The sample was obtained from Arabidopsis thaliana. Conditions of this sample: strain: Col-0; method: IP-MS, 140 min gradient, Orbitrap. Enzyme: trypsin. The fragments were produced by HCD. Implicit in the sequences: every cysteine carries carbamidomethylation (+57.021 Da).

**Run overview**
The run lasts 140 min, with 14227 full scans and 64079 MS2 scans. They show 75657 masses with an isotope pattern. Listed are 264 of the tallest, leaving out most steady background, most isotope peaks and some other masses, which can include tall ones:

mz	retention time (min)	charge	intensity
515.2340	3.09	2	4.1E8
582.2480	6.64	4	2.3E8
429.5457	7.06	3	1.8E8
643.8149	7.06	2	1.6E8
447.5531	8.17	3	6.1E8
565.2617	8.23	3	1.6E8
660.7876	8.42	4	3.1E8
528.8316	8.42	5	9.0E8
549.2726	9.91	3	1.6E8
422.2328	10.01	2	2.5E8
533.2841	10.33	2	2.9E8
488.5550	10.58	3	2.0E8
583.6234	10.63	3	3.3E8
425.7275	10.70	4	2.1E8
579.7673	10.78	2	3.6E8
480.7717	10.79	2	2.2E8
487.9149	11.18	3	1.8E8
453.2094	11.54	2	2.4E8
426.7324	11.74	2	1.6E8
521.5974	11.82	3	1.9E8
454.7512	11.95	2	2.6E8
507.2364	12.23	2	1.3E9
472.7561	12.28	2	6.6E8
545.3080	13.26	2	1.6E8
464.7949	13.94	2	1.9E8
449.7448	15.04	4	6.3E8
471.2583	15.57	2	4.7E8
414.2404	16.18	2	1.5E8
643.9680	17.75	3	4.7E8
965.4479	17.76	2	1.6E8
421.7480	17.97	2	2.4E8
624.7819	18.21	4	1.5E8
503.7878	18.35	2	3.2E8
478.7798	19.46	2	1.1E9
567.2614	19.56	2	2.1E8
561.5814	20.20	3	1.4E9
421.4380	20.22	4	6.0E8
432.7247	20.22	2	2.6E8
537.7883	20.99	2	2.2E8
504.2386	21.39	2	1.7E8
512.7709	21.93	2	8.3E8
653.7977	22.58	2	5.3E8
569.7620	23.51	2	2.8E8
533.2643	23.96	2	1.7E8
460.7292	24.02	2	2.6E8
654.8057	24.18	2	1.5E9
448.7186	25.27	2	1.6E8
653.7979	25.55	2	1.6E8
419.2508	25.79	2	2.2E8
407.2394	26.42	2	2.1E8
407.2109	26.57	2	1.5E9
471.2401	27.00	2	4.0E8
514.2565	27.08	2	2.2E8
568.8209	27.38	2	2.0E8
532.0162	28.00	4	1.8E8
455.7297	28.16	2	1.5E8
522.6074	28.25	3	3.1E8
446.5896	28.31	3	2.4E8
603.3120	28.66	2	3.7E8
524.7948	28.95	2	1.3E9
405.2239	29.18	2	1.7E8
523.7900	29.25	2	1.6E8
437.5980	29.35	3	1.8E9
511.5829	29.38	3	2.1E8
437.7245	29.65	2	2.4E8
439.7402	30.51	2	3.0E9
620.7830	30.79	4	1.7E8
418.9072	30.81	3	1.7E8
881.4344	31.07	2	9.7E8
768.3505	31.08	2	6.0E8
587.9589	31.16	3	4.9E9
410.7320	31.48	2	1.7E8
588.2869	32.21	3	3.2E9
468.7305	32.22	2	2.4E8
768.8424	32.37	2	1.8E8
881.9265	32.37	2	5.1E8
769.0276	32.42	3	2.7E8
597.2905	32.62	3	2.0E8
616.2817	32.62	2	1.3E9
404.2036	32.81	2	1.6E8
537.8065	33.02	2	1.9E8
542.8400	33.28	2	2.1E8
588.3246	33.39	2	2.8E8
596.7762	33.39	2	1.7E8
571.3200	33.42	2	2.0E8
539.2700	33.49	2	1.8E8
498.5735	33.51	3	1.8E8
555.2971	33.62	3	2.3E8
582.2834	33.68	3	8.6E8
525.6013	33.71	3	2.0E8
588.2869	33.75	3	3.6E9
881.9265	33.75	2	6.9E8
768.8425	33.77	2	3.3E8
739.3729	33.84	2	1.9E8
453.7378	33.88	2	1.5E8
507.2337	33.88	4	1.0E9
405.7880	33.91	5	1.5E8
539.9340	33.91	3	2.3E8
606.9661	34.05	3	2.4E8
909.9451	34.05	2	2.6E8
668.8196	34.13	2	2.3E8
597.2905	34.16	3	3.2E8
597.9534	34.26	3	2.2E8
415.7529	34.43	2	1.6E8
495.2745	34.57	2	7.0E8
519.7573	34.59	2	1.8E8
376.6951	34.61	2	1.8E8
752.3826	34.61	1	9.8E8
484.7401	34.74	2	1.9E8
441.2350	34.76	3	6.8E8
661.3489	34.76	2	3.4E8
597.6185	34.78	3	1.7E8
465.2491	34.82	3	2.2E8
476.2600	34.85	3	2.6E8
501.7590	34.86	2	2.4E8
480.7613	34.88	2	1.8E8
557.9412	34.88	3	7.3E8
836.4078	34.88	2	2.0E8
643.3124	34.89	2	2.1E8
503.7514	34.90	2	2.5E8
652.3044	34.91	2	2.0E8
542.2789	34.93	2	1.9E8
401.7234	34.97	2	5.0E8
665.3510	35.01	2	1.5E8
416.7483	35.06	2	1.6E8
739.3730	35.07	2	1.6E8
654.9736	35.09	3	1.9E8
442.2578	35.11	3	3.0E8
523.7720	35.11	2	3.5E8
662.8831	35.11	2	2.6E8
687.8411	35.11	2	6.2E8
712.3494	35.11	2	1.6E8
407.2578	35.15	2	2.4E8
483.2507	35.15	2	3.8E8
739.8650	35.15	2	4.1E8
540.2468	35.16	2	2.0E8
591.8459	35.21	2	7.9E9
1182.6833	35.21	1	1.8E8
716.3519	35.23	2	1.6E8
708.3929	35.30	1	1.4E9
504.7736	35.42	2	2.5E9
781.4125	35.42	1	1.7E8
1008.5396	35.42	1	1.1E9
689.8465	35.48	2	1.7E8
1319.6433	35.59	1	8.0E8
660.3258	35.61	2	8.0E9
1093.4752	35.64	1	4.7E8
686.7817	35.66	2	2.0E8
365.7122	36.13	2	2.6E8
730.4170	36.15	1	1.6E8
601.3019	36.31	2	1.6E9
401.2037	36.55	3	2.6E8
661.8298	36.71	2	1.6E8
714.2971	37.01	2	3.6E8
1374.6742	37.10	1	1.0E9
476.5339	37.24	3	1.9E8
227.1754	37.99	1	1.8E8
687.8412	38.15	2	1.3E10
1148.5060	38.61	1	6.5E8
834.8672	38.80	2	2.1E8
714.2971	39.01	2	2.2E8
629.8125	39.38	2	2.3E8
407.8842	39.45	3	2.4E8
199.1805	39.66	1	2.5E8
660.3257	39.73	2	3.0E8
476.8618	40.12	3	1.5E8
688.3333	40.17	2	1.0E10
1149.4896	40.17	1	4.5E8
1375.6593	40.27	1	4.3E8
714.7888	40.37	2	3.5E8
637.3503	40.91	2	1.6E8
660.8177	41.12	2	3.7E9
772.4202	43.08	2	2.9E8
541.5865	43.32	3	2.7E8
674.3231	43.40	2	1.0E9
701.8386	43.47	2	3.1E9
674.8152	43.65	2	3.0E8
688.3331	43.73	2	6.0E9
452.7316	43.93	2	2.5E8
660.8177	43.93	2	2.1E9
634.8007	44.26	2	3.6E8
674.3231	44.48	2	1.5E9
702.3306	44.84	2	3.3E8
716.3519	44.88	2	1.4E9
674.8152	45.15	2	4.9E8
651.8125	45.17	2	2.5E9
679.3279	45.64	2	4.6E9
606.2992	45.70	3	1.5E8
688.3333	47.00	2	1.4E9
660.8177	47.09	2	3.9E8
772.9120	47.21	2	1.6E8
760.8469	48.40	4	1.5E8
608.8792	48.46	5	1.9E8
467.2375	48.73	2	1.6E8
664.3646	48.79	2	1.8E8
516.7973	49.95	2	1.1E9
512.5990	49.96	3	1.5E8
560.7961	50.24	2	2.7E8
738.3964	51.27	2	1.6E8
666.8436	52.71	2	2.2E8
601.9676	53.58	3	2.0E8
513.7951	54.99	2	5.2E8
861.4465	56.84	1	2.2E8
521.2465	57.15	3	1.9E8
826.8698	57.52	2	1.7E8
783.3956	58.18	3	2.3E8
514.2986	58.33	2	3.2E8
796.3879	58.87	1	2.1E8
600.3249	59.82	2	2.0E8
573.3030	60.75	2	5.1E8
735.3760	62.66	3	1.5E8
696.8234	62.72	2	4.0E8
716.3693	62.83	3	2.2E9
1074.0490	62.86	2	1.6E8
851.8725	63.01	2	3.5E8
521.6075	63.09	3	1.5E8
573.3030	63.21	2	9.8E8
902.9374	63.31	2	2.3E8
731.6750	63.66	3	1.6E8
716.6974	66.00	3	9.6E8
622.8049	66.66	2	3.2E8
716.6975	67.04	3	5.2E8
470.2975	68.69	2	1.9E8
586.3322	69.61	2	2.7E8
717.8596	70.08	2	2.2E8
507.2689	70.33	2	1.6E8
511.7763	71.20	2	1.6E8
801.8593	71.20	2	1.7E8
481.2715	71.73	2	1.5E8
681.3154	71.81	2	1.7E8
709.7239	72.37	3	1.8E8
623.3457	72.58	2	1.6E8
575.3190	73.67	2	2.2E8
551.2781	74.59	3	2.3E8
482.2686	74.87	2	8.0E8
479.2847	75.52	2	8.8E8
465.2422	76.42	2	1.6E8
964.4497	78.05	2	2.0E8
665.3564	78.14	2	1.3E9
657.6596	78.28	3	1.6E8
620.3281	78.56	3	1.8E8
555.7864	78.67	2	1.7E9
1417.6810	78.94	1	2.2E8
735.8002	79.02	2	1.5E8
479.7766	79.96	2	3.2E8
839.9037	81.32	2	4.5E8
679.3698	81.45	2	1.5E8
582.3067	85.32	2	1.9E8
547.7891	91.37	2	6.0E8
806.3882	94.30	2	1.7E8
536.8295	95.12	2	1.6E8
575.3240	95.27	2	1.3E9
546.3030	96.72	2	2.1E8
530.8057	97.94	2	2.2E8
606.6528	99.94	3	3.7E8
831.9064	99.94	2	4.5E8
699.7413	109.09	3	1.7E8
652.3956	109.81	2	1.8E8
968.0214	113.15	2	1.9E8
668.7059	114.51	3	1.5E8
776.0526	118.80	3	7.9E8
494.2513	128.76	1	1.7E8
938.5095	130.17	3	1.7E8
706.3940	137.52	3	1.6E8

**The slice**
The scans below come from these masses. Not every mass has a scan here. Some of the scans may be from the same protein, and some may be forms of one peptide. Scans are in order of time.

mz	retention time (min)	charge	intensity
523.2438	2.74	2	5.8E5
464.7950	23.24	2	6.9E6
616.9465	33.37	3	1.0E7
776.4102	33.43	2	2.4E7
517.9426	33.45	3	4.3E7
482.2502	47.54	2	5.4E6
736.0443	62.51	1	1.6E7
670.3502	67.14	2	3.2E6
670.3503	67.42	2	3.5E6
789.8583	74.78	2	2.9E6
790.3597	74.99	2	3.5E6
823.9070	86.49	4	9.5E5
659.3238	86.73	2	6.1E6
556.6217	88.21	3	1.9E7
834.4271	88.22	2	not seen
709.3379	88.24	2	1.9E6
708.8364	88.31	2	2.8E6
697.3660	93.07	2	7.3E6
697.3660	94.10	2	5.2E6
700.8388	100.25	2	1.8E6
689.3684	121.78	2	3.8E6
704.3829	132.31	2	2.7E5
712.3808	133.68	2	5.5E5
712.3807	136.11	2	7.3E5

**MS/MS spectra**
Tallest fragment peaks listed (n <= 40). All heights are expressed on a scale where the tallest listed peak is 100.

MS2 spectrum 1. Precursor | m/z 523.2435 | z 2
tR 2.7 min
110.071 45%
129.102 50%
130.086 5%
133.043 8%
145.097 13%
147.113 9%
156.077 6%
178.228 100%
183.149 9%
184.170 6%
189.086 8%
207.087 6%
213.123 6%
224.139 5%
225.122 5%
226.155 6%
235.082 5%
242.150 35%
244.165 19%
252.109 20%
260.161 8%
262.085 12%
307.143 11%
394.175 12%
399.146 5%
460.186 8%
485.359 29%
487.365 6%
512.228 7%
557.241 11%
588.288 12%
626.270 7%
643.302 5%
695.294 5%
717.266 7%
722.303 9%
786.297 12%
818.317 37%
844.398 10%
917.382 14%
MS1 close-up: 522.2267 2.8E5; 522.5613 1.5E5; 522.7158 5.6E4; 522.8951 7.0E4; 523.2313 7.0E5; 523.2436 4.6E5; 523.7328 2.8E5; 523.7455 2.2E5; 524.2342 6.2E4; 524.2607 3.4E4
Candidate peptides:
1. KVTCYSCK: 99%
What each peak is: y1-H2O at 129.10, y1-NH3 at 130.09, imm. C(cam) at 133.04, y1 at 147.11, y2 at 307.14, y3 at 394.18, y4 at 557.24, y5 at 717.27, y6 at 818.32, y7 at 917.38

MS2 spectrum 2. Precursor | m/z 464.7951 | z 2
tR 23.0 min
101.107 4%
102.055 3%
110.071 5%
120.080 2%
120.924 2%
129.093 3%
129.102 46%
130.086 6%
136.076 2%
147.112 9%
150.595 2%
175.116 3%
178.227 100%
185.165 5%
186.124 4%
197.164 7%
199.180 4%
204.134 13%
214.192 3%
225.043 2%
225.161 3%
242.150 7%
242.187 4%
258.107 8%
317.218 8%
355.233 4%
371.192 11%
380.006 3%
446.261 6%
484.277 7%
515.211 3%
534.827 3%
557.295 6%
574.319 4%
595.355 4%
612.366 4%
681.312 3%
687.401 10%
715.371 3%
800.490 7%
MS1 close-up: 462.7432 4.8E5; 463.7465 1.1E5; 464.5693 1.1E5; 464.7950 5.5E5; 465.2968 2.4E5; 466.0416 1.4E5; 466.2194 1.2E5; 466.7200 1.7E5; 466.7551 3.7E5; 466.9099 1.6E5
Candidate peptides:
1. KLIQEIGK: 99%
What each peak is: a1 at 101.11, imm. E at 102.06, y1-H2O at 129.10, y1-NH3 at 130.09, y1 at 147.11, y2-H2O at 186.12, y2 at 204.13, a2 at 214.19, b2-NH3 at 225.16, b2 at 242.19, y3 at 317.22, LIQ internal at 355.23, IQE internal at 371.19, y4 at 446.26, LIQE internal at 484.28, y5-NH3 at 557.30, y5 at 574.32, b5 at 612.37, y6 at 687.40, y7 at 800.49

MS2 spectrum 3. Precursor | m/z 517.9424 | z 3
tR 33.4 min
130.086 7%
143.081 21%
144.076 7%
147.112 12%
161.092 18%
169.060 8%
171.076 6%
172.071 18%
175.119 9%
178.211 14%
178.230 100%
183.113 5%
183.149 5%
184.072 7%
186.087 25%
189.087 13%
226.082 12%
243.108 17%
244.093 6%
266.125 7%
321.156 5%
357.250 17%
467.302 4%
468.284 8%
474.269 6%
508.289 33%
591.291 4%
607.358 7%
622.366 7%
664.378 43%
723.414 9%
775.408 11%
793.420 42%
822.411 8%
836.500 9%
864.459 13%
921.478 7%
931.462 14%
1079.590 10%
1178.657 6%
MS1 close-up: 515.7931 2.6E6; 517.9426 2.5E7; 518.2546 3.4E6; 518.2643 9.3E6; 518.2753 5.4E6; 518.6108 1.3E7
Candidate peptides:
1. STGQVDQLTHQPIK: 99%
What each peak is: y1-NH3 at 130.09, y1 at 147.11, a2 at 161.09, b2-H2O at 171.08, b2 at 189.09, y3 at 357.25, y4-NH3 at 468.28, y8-NH3++ at 474.27, y5 at 622.37, y6 at 723.41, y7 at 836.50, y9 at 1079.59, y10 at 1178.66

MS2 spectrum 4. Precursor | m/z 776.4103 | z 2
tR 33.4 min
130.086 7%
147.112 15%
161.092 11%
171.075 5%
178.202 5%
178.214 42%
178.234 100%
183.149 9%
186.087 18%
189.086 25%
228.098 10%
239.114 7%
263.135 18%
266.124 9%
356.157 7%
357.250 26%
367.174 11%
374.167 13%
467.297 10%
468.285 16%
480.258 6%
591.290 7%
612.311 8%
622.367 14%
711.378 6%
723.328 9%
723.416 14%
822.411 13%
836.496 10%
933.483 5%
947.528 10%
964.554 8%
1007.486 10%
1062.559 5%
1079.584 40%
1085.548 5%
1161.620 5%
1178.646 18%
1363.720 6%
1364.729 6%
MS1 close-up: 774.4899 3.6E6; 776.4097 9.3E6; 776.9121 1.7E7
The same neutral mass as scan 3, in a different charge state and at about the same time. Shared peaks include that scan's b2, y1, y3, y5, y6, y7, y9 and y10.
Candidate peptides:
1. STGQVDQLTHQPIK: 99%
What each peak is: y1-NH3 at 130.09, y1 at 147.11, a2 at 161.09, b2-H2O at 171.08, GQ internal at 186.09, b2 at 189.09, b3-H2O at 228.10, TH internal at 239.11, HQ internal at 266.12, b4-H2O at 356.16, y3 at 357.25, THQ internal at 367.17, b4 at 374.17, y4-H2O at 467.30, y4-NH3 at 468.29, QLTH internal at 480.26, y5 at 622.37, y6 at 723.42, y7 at 836.50, y8-NH3 at 947.53, y8 at 964.55, y9-NH3 at 1062.56, y9 at 1079.58, y10-NH3 at 1161.62, y10 at 1178.65, y12 at 1363.72, y12 M+1 at 1364.73

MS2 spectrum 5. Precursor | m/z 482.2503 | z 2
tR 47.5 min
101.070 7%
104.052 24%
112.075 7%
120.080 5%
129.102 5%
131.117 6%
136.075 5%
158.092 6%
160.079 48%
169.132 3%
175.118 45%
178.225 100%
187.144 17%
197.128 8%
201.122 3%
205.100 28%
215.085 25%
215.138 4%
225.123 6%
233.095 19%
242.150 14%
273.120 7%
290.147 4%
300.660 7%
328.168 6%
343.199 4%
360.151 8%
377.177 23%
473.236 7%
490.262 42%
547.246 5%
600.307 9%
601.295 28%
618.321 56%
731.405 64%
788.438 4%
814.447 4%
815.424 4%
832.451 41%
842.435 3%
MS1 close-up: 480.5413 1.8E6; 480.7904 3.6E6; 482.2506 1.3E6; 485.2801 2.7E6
Candidate peptides:
1. MTLQLSDR: 99%
What each peak is: imm. Q at 101.07, imm. M at 104.05, y1-NH3 at 158.09, y1 at 175.12, TL-CO internal at 187.14, TL-H2O internal at 197.13, LS internal at 201.12, a2 at 205.10, b2-H2O at 215.09, TL internal at 215.14, b2 at 233.10, LQ internal at 242.15, y2-NH3 at 273.12, y2 at 290.15, y5-H2O++ at 300.66, b3-H2O at 328.17, TLQ internal at 343.20, y3-NH3 at 360.15, y3 at 377.18, y4 at 490.26, y5-H2O at 600.31, y5-NH3 at 601.30, y5 at 618.32, y6 at 731.41, y7-H2O at 814.45, y7-NH3 at 815.42, y7 at 832.45

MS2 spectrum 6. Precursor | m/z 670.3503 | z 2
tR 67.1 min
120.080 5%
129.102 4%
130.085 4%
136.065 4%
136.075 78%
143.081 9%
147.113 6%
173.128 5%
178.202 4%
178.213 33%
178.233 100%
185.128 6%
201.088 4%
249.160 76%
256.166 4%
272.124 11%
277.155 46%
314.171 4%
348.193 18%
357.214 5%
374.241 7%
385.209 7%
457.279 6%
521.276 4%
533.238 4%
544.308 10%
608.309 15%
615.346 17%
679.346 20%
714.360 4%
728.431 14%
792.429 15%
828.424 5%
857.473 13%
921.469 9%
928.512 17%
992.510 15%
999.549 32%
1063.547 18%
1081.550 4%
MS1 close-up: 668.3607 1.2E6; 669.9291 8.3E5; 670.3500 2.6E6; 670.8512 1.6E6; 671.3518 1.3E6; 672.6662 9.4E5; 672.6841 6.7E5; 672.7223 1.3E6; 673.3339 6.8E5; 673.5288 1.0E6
Candidate peptides:
1. YLAAELASM[Oxidation]NIK: 99%
What each peak is: y1-H2O at 129.10, y1-NH3 at 130.09, imm. Y at 136.08, AA internal at 143.08, y1 at 147.11, LA internal at 185.13, AE internal at 201.09, a2 at 249.16, LAA internal at 256.17, AAE internal at 272.12, b2 at 277.16, AEL internal at 314.17, b3 at 348.19, y3-NH3 at 357.21, y3 at 374.24, LAAE internal at 385.21, y4-CH4SO at 457.28, y4 at 521.28, y5-CH4SO at 544.31, y5 at 608.31, y6-CH4SO at 615.35, y6 at 679.35, y7-CH4SO at 728.43, y7 at 792.43, y8-CH4SO at 857.47, y8 at 921.47, y9-CH4SO at 928.51, y9 at 992.51, y10-CH4SO at 999.55, y10 at 1063.55

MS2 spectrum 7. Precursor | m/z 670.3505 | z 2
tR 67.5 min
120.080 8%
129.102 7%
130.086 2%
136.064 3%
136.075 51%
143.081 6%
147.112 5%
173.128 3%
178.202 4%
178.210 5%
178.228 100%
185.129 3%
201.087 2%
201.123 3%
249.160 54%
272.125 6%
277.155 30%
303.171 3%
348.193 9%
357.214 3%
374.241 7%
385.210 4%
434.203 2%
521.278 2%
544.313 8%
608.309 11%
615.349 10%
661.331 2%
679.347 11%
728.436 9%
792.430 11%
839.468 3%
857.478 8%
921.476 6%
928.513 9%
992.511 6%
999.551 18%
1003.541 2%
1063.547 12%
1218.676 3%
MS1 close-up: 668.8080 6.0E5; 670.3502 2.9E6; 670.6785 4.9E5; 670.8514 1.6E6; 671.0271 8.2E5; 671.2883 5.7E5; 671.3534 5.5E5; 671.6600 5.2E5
The same precursor as scan 6 and at about the same time. Shared peaks include scan 6's y3, y4, y5, y6, y7, y8, y9 and y10.
Candidate peptides:
1. YLAAELASM[Oxidation]NIK: 99%
What each peak is: y1-H2O at 129.10, y1-NH3 at 130.09, imm. Y at 136.08, AA internal at 143.08, y1 at 147.11, LA internal at 185.13, AE internal at 201.09, a2 at 249.16, AAE internal at 272.13, b2 at 277.16, b3 at 348.19, y3-NH3 at 357.21, y3 at 374.24, LAAE internal at 385.21, y4 at 521.28, y5-CH4SO at 544.31, y5 at 608.31, y6-CH4SO at 615.35, y6-H2O at 661.33, y6 at 679.35, y7-CH4SO at 728.44, y7 at 792.43, y8-CH4SO at 857.48, y8 at 921.48, y9-CH4SO at 928.51, y9 at 992.51, y10-CH4SO at 999.55, y10 at 1063.55

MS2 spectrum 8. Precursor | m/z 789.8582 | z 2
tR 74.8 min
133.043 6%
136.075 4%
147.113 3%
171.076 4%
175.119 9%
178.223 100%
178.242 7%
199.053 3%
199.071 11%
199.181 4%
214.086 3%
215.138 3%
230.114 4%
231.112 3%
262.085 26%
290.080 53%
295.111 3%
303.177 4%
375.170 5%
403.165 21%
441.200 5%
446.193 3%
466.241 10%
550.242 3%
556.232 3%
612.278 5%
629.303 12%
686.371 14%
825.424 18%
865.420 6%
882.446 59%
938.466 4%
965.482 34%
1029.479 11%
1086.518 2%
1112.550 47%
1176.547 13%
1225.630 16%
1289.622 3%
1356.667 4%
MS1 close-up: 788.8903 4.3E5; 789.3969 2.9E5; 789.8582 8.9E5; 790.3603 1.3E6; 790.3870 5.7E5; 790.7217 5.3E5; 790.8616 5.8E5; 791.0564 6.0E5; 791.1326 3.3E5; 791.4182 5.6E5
Candidate peptides:
1. CEIFM[Oxidation]GPVYYQR: 99%
What each peak is: a1 at 133.04, imm. Y at 136.08, y1 at 175.12, a2 at 262.09, b2 at 290.08, FM[Oxidation] internal at 295.11, y2 at 303.18, a3 at 375.17, b3 at 403.17, y3 at 466.24, y4-NH3 at 612.28, y4 at 629.30, y6 at 825.42, y7-NH3 at 865.42, y7 at 882.45, y8-CH4SO at 965.48, y8 at 1029.48, y9-CH4SO at 1112.55, y9 at 1176.55, y10-CH4SO at 1225.63, y10 at 1289.62

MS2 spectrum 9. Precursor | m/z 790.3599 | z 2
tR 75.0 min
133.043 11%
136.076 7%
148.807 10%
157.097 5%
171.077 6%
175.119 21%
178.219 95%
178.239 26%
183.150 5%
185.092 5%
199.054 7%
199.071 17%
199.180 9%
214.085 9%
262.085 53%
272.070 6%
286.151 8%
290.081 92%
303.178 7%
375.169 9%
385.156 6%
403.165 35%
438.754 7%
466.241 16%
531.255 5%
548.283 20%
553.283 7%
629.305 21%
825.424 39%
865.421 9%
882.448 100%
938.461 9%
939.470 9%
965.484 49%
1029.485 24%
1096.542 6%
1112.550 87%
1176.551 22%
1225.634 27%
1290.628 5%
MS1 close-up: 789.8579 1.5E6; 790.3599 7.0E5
Candidate peptides:
1. CEIFM[Oxidation]GPVYYQR picked at isotope +1: 99%
What each peak is: a1 at 133.04, imm. Y at 136.08, y1 at 175.12, a2 at 262.09, b2-H2O at 272.07, y2-NH3 at 286.15, b2 at 290.08, y2 at 303.18, a3 at 375.17, b3-H2O at 385.16, b3 at 403.17, y3 at 466.24, y4 at 629.31, y6 at 825.42, y7-NH3 at 865.42, y7 at 882.45, y8-CH4SO at 965.48, y8 at 1029.49, y9-CH4SO at 1112.55, y9 at 1176.55, y10-CH4SO at 1225.63

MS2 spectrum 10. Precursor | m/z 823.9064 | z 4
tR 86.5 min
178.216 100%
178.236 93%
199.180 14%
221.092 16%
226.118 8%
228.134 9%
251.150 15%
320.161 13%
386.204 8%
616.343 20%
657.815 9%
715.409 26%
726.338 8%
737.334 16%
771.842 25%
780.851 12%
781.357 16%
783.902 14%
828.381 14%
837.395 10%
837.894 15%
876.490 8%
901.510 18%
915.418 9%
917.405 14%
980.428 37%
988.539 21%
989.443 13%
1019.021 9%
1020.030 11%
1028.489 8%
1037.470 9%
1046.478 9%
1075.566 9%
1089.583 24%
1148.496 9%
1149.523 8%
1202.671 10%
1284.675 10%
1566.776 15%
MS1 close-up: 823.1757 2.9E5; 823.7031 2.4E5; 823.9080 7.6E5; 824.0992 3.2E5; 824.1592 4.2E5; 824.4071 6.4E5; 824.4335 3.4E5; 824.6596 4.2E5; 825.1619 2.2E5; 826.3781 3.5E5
Candidate peptides:
1. LHTSSDHHIADVCSLCGSLLTSSVVNVQQK: 90%
What each peak is: VQ internal at 228.13, b2 at 251.15, y3-NH3 at 386.20, y5 at 616.34, y6 at 715.41, b13++ at 737.33, b14-H2O++ at 771.84, b14++ at 780.85, b14++ M+1 at 781.36, b15-H2O++ at 828.38, b15++ at 837.40, b15++ M+1 at 837.89, y8 at 901.51, b8 at 915.42, b16++ at 917.41, b18-H2O++ at 980.43, y9 at 988.54, b18++ at 989.44, b9 at 1028.49, y10 at 1089.58, y11 at 1202.67

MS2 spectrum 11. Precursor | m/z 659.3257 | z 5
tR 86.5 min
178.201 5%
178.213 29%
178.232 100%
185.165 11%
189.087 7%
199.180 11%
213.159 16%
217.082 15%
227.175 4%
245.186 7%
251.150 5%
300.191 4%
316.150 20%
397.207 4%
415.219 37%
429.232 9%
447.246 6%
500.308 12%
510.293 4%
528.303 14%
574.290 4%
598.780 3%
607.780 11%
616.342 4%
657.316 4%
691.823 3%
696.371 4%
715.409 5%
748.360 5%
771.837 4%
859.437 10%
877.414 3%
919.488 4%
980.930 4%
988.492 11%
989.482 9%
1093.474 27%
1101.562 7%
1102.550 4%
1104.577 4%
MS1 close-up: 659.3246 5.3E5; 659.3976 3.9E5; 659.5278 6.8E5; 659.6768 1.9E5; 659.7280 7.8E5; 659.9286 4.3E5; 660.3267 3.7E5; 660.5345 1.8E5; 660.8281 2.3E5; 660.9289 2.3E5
Same neutral mass as scan 10, in a different charge state and at about the same time. The peaks in common include that scan's b2, y5 and y6.
Candidate peptides:
1. LHTSSDHHIADVCSLCGSLLTSSVVNVQQK: 60%
What each peak is: b2 at 251.15, b11-H2O++ at 598.78, b11++ at 607.78, y5 at 616.34, b12++ at 657.32, y6 at 715.41, b14-H2O++ at 771.84

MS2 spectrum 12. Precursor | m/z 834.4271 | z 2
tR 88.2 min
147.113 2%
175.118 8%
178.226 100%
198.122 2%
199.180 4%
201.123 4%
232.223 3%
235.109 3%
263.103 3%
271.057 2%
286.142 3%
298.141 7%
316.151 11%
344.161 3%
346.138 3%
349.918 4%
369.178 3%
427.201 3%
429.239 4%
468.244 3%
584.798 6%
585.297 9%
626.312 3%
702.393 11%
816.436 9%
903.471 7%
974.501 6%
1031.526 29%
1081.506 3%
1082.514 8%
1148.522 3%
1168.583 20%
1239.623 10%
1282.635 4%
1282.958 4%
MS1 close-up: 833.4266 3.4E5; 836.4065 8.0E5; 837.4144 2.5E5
Candidate peptides:
1. DSLLAHGASYLLHDR: 99%
What each peak is: y1 at 175.12, b3-H2O at 298.14, b3 at 316.15, y3 at 427.20, b4 at 429.24, y10++ at 584.80, y6 at 816.44, y7 at 903.47, y8 at 974.50, y9 at 1031.53, y10 at 1168.58, y11 at 1239.62

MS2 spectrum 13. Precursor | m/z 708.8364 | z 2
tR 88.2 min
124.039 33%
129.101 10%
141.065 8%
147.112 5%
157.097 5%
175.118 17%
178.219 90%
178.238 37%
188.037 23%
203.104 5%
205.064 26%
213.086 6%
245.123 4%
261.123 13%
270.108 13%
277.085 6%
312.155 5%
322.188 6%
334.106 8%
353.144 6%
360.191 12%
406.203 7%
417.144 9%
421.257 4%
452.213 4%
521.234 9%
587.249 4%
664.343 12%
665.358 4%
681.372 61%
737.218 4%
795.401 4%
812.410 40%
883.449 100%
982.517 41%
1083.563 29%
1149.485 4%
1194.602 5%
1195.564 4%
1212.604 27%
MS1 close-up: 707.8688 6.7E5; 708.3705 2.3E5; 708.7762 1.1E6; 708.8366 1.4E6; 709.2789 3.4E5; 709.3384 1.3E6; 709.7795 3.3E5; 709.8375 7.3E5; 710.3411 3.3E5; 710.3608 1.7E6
Candidate peptides:
1. GM[Oxidation]ETVAMPYVFR: 99%
What each peak is: b2-CH4SO at 141.07, y1 at 175.12, b2 at 205.06, PY internal at 261.12, b3-CH4SO at 270.11, M[Oxidation]E internal at 277.09, y2 at 322.19, b3 at 334.11, PYV internal at 360.19, b4-H2O at 417.14, y3 at 421.26, b6-H2O at 587.25, y5-NH3 at 664.34, y5 at 681.37, y6 at 812.41, y7 at 883.45, y8 at 982.52, y9 at 1083.56, y10-H2O at 1194.60, y10 at 1212.60

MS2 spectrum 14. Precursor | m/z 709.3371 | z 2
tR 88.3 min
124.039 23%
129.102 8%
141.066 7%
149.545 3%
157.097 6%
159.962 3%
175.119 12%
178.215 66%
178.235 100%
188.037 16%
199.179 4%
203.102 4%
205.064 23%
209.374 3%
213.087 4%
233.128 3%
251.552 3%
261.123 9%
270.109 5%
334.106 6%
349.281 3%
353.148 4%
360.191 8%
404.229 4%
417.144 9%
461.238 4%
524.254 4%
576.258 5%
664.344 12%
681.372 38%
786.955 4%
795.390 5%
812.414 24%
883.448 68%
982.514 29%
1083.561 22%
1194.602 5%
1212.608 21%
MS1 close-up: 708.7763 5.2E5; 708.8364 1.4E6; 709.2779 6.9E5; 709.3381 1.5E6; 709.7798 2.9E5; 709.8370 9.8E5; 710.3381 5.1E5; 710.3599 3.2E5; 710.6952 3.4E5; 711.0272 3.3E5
Candidate peptides:
1. GM[Oxidation]ETVAMPYVFR picked at isotope +1: 99%
What each peak is: b2-CH4SO at 141.07, y1 at 175.12, b2 at 205.06, PY-CO internal at 233.13, PY internal at 261.12, b3-CH4SO at 270.11, b3 at 334.11, PYV internal at 360.19, y3-NH3 at 404.23, b4-H2O at 417.14, y5-NH3 at 664.34, y5 at 681.37, y6-NH3 at 795.39, y6 at 812.41, y7 at 883.45, y8 at 982.51, y9 at 1083.56, y10-H2O at 1194.60, y10 at 1212.61

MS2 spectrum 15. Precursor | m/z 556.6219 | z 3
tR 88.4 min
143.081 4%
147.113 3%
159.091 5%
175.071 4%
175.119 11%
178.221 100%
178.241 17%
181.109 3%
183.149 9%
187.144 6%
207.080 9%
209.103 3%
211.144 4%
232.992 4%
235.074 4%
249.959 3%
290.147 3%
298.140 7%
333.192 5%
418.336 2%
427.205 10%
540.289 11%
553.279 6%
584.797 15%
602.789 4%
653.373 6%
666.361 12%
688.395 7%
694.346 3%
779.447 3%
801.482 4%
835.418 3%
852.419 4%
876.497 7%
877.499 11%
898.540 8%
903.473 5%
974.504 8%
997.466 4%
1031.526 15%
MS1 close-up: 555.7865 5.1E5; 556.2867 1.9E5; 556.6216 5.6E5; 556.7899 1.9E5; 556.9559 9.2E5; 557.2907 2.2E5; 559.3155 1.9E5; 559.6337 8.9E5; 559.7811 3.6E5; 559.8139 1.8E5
Same neutral mass as scan 12, in a different charge state and at about the same time. Recurring here: that scan's y1, y3, y7, y8, y9 and y10++.
Candidate peptides:
1. DSLLAHGASYLLHDR: 99%
What each peak is: a2 at 175.07, y1 at 175.12, y2 at 290.15, b3-H2O at 298.14, y3 at 427.21, y4 at 540.29, y10++ at 584.80, y5 at 653.37, b7 at 694.35, b9 at 852.42, y7 at 903.47, y8 at 974.50, b10-H2O at 997.47, y9 at 1031.53
Probably mixed in: M[Oxidation]SPILGYWK/2 at m/z 555.79, with y1 at 147.11, b2 at 235.07, y2 at 333.19, y4 at 553.28, y5 at 666.36, y6 at 779.45, y7 at 876.50

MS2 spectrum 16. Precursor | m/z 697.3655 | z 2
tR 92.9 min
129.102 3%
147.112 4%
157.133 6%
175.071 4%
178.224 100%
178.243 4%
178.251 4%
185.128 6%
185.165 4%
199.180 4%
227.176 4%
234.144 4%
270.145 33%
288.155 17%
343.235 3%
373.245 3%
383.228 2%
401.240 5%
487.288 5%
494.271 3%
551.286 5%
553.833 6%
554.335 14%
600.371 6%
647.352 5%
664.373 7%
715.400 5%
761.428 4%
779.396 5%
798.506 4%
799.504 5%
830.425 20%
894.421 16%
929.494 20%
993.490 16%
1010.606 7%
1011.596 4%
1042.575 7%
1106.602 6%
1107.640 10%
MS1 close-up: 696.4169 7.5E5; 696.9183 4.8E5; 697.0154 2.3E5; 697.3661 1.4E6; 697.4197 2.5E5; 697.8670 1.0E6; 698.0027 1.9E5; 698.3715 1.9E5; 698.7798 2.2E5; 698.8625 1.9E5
Candidate peptides:
1. SSLLVDDLGSM[Oxidation]LK: 99%
What each peak is: y1-H2O at 129.10, y1 at 147.11, b2 at 175.07, b3-H2O at 270.15, b3 at 288.16, y3-CH4SO at 343.24, a4 at 373.25, b4-H2O at 383.23, b4 at 401.24, y5-CH4SO at 487.29, y4 at 494.27, y5 at 551.29, y6-CH4SO at 600.37, y6-NH3 at 647.35, y6 at 664.37, y7-CH4SO at 715.40, y7 at 779.40, y8-CH4SO at 830.43, y8 at 894.42, y9-CH4SO at 929.49, y9 at 993.49, y10-CH4SO at 1042.58

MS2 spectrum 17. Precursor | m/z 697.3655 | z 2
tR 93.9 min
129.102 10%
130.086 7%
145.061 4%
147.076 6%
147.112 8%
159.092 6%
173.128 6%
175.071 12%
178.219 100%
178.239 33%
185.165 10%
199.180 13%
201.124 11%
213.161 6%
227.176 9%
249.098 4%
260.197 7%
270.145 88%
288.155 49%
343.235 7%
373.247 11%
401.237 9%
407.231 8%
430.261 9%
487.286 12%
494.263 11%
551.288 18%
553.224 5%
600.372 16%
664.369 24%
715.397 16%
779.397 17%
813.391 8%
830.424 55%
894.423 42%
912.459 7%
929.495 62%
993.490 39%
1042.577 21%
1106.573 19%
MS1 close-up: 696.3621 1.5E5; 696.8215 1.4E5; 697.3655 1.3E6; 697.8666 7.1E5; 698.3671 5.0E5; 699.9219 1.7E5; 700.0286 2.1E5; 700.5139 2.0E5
Same precursor as scan 16. Shared peaks include scan 16's b4, y1, y4, y5, y6, y7, y8 and y9.
Candidate peptides:
1. SSLLVDDLGSM[Oxidation]LK: 99%
What each peak is: y1-H2O at 129.10, y1-NH3 at 130.09, GS internal at 145.06, a2 at 147.08, y1 at 147.11, SL-CO internal at 173.13, b2 at 175.07, LV-CO internal at 185.17, LL-CO internal at 199.18, SL internal at 201.12, LV internal at 213.16, LL internal at 227.18, y2 at 260.20, b3-H2O at 270.15, b3 at 288.16, y3-CH4SO at 343.24, a4 at 373.25, b4 at 401.24, y3 at 407.23, y5-CH4SO at 487.29, y4 at 494.26, y5 at 551.29, y6-CH4SO at 600.37, y6 at 664.37, y7-CH4SO at 715.40, y7 at 779.40, y8-CH4SO at 830.42, y8 at 894.42, y9-CH4SO at 929.50, y9 at 993.49, y10-CH4SO at 1042.58, y10 at 1106.57

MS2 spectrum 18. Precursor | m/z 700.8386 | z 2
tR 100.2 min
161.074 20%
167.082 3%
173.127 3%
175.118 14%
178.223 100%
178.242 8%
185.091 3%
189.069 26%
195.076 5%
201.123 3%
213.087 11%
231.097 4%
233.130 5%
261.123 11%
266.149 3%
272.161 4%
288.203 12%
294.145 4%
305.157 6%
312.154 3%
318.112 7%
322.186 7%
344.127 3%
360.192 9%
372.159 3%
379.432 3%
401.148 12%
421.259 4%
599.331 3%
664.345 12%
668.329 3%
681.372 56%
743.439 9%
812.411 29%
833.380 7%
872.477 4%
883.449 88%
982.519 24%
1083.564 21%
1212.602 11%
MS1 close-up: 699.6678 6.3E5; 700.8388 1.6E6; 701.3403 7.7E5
Relative to scan 13, the neutral mass is about 16.00 Da lighter. The peaks in common include that scan's y2, y3, y5, y6, y7, y8, y9 and y10. Moved by the same mass: scan 13's b2 to 189.07, b3 to 318.11.
Candidate peptides:
1. GMETVAMPYVFR: 99%
What each peak is: a2 at 161.07, TV-CO internal at 173.13, y1 at 175.12, b2 at 189.07, TV internal at 201.12, ET-H2O internal at 213.09, ET internal at 231.10, PY-CO internal at 233.13, PY internal at 261.12, TVA internal at 272.16, y2-NH3 at 305.16, b3 at 318.11, y2 at 322.19, PYV internal at 360.19, b4-H2O at 401.15, y3 at 421.26, y5-NH3 at 664.35, y5 at 681.37, y6 at 812.41, y7 at 883.45, y8 at 982.52, y9 at 1083.56, y10 at 1212.60

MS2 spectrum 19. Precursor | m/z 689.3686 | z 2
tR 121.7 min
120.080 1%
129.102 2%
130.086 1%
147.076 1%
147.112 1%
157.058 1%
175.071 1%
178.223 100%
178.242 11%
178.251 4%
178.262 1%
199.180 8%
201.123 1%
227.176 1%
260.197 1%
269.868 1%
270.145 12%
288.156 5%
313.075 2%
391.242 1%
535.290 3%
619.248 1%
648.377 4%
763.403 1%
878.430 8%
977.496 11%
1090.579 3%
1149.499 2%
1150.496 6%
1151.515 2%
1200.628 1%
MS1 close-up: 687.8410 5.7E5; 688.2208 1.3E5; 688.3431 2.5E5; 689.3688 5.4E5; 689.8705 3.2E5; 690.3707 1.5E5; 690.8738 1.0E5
Compared with scan 16, this peptide measures about 15.99 Da lighter. Recurring here: scan 16's b2, b3 and y1. Moved by the same mass: that scan's y5 to 535.29, y6 to 648.38, y7 to 763.40, y8 to 878.43, y9 to 977.50.
Candidate peptides:
1. SSLLVDDLGSMLK: 99%
What each peak is: y1-H2O at 129.10, y1-NH3 at 130.09, a2 at 147.08, y1 at 147.11, b2-H2O at 157.06, b2 at 175.07, y2 at 260.20, b3-H2O at 270.15, b3 at 288.16, y3 at 391.24, y5 at 535.29, y6 at 648.38, y7 at 763.40, y8 at 878.43, y9 at 977.50, y10 at 1090.58

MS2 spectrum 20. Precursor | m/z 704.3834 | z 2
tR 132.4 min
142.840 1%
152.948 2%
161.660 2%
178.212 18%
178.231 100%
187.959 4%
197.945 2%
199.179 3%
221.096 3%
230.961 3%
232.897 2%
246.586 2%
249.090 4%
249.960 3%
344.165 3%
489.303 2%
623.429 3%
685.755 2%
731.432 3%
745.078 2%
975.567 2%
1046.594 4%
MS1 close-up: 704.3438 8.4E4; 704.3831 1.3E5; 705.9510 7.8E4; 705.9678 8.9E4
Candidate peptides:
1. M[Oxidation]TIAMLLESIAAK: 90%
What each peak is: a2 at 221.10, b2 at 249.09, b3-H2O at 344.17, y5 at 489.30, y7 at 731.43, y9 at 975.57, y10 at 1046.59

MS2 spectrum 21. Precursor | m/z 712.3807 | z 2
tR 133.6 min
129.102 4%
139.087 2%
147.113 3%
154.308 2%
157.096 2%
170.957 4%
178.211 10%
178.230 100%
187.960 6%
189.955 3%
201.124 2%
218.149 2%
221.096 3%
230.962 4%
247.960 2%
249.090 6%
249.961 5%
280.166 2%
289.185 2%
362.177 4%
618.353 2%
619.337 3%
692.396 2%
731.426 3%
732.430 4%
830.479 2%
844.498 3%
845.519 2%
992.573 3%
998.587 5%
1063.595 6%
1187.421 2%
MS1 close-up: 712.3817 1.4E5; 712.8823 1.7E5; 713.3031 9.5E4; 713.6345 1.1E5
Candidate peptides:
1. M[Oxidation]TIAM[Oxidation]LLESIAAK: 90%
What each peak is: y1-H2O at 129.10, y1 at 147.11, y2-NH3 at 201.12, y2 at 218.15, a2 at 221.10, b2 at 249.09, y3 at 289.19, b3 at 362.18, y6 at 618.35, y7 at 731.43, y8 at 844.50, y10-CH4SO at 998.59

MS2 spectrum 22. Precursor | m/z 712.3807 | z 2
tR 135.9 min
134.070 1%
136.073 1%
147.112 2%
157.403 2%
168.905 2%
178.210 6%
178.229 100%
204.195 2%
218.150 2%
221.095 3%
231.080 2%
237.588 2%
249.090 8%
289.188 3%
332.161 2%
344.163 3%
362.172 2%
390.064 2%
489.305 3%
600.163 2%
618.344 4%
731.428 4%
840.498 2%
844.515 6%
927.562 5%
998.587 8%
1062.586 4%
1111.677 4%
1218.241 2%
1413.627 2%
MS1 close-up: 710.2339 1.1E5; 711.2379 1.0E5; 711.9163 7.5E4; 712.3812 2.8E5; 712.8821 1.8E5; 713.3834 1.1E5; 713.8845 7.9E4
Same precursor as scan 21, but 2 min later. The peaks in common include scan 21's b2, b3, y1, y2, y3, y6, y7 and y8.
Candidate peptides:
1. M[Oxidation]TIAM[Oxidation]LLESIAAK: 99%
What each peak is: y1 at 147.11, y2 at 218.15, a2 at 221.10, b2-H2O at 231.08, b2 at 249.09, y3 at 289.19, IAM[Oxidation] internal at 332.16, b3-H2O at 344.16, b3 at 362.17, y5 at 489.31, y6 at 618.34, y7 at 731.43, y8 at 844.52, y10-CH4SO at 998.59, y10 at 1062.59, y11-CH4SO at 1111.68

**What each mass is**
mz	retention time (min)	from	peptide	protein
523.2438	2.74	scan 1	KVTCYSCK	NRPA2
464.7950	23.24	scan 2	KLIQEIGK	NRPA2
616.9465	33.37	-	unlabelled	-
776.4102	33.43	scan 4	STGQVDQLTHQPIK	NRPA2
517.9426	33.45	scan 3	STGQVDQLTHQPIK	NRPA2
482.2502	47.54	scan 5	MTLQLSDR	NRPA2
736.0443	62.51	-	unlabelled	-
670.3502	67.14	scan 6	YLAAELASM[Oxidation]NIK	NRPA2
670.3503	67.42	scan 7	YLAAELASM[Oxidation]NIK	NRPA2
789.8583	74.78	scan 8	CEIFM[Oxidation]GPVYYQR	NRPA2
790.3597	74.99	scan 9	CEIFM[Oxidation]GPVYYQR picked at isotope +1	NRPA2
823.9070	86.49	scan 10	LHTSSDHHIADVCSLCGSLLTSSVVNVQQK	NRPA2
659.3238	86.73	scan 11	LHTSSDHHIADVCSLCGSLLTSSVVNVQQK (uncertain)	NRPA2, if the peptide is right
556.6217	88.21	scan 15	DSLLAHGASYLLHDR	NRPA2
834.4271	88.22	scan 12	DSLLAHGASYLLHDR	NRPA2
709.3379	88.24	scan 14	GM[Oxidation]ETVAMPYVFR picked at isotope +1	NRPA2
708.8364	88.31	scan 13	GM[Oxidation]ETVAMPYVFR	NRPA2
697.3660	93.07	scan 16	SSLLVDDLGSM[Oxidation]LK	NRPA2
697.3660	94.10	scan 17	SSLLVDDLGSM[Oxidation]LK	NRPA2
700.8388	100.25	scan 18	GMETVAMPYVFR	NRPA2
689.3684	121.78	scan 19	SSLLVDDLGSMLK	NRPA2
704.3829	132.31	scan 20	M[Oxidation]TIAMLLESIAAK	NRPA2
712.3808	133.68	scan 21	M[Oxidation]TIAM[Oxidation]LLESIAAK	NRPA2
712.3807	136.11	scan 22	M[Oxidation]TIAM[Oxidation]LLESIAAK	NRPA2

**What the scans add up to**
- Scans 1, 2, 3, 4, 5, 6, 7, 8, 9, 10, 12, 13, 14, 15, 16, 17, 18, 19, 20, 21 and 22: 11 peptides of DNA-directed RNA polymerase I subunit 2 (NRPA2, F4I366). These scans cover residues 941-953, 982-994, 1017-1028, 1041-1054, 1070-1122, 1131-1138 and 1142-1173 of its 1178 residues. Scan 11 may belong here too.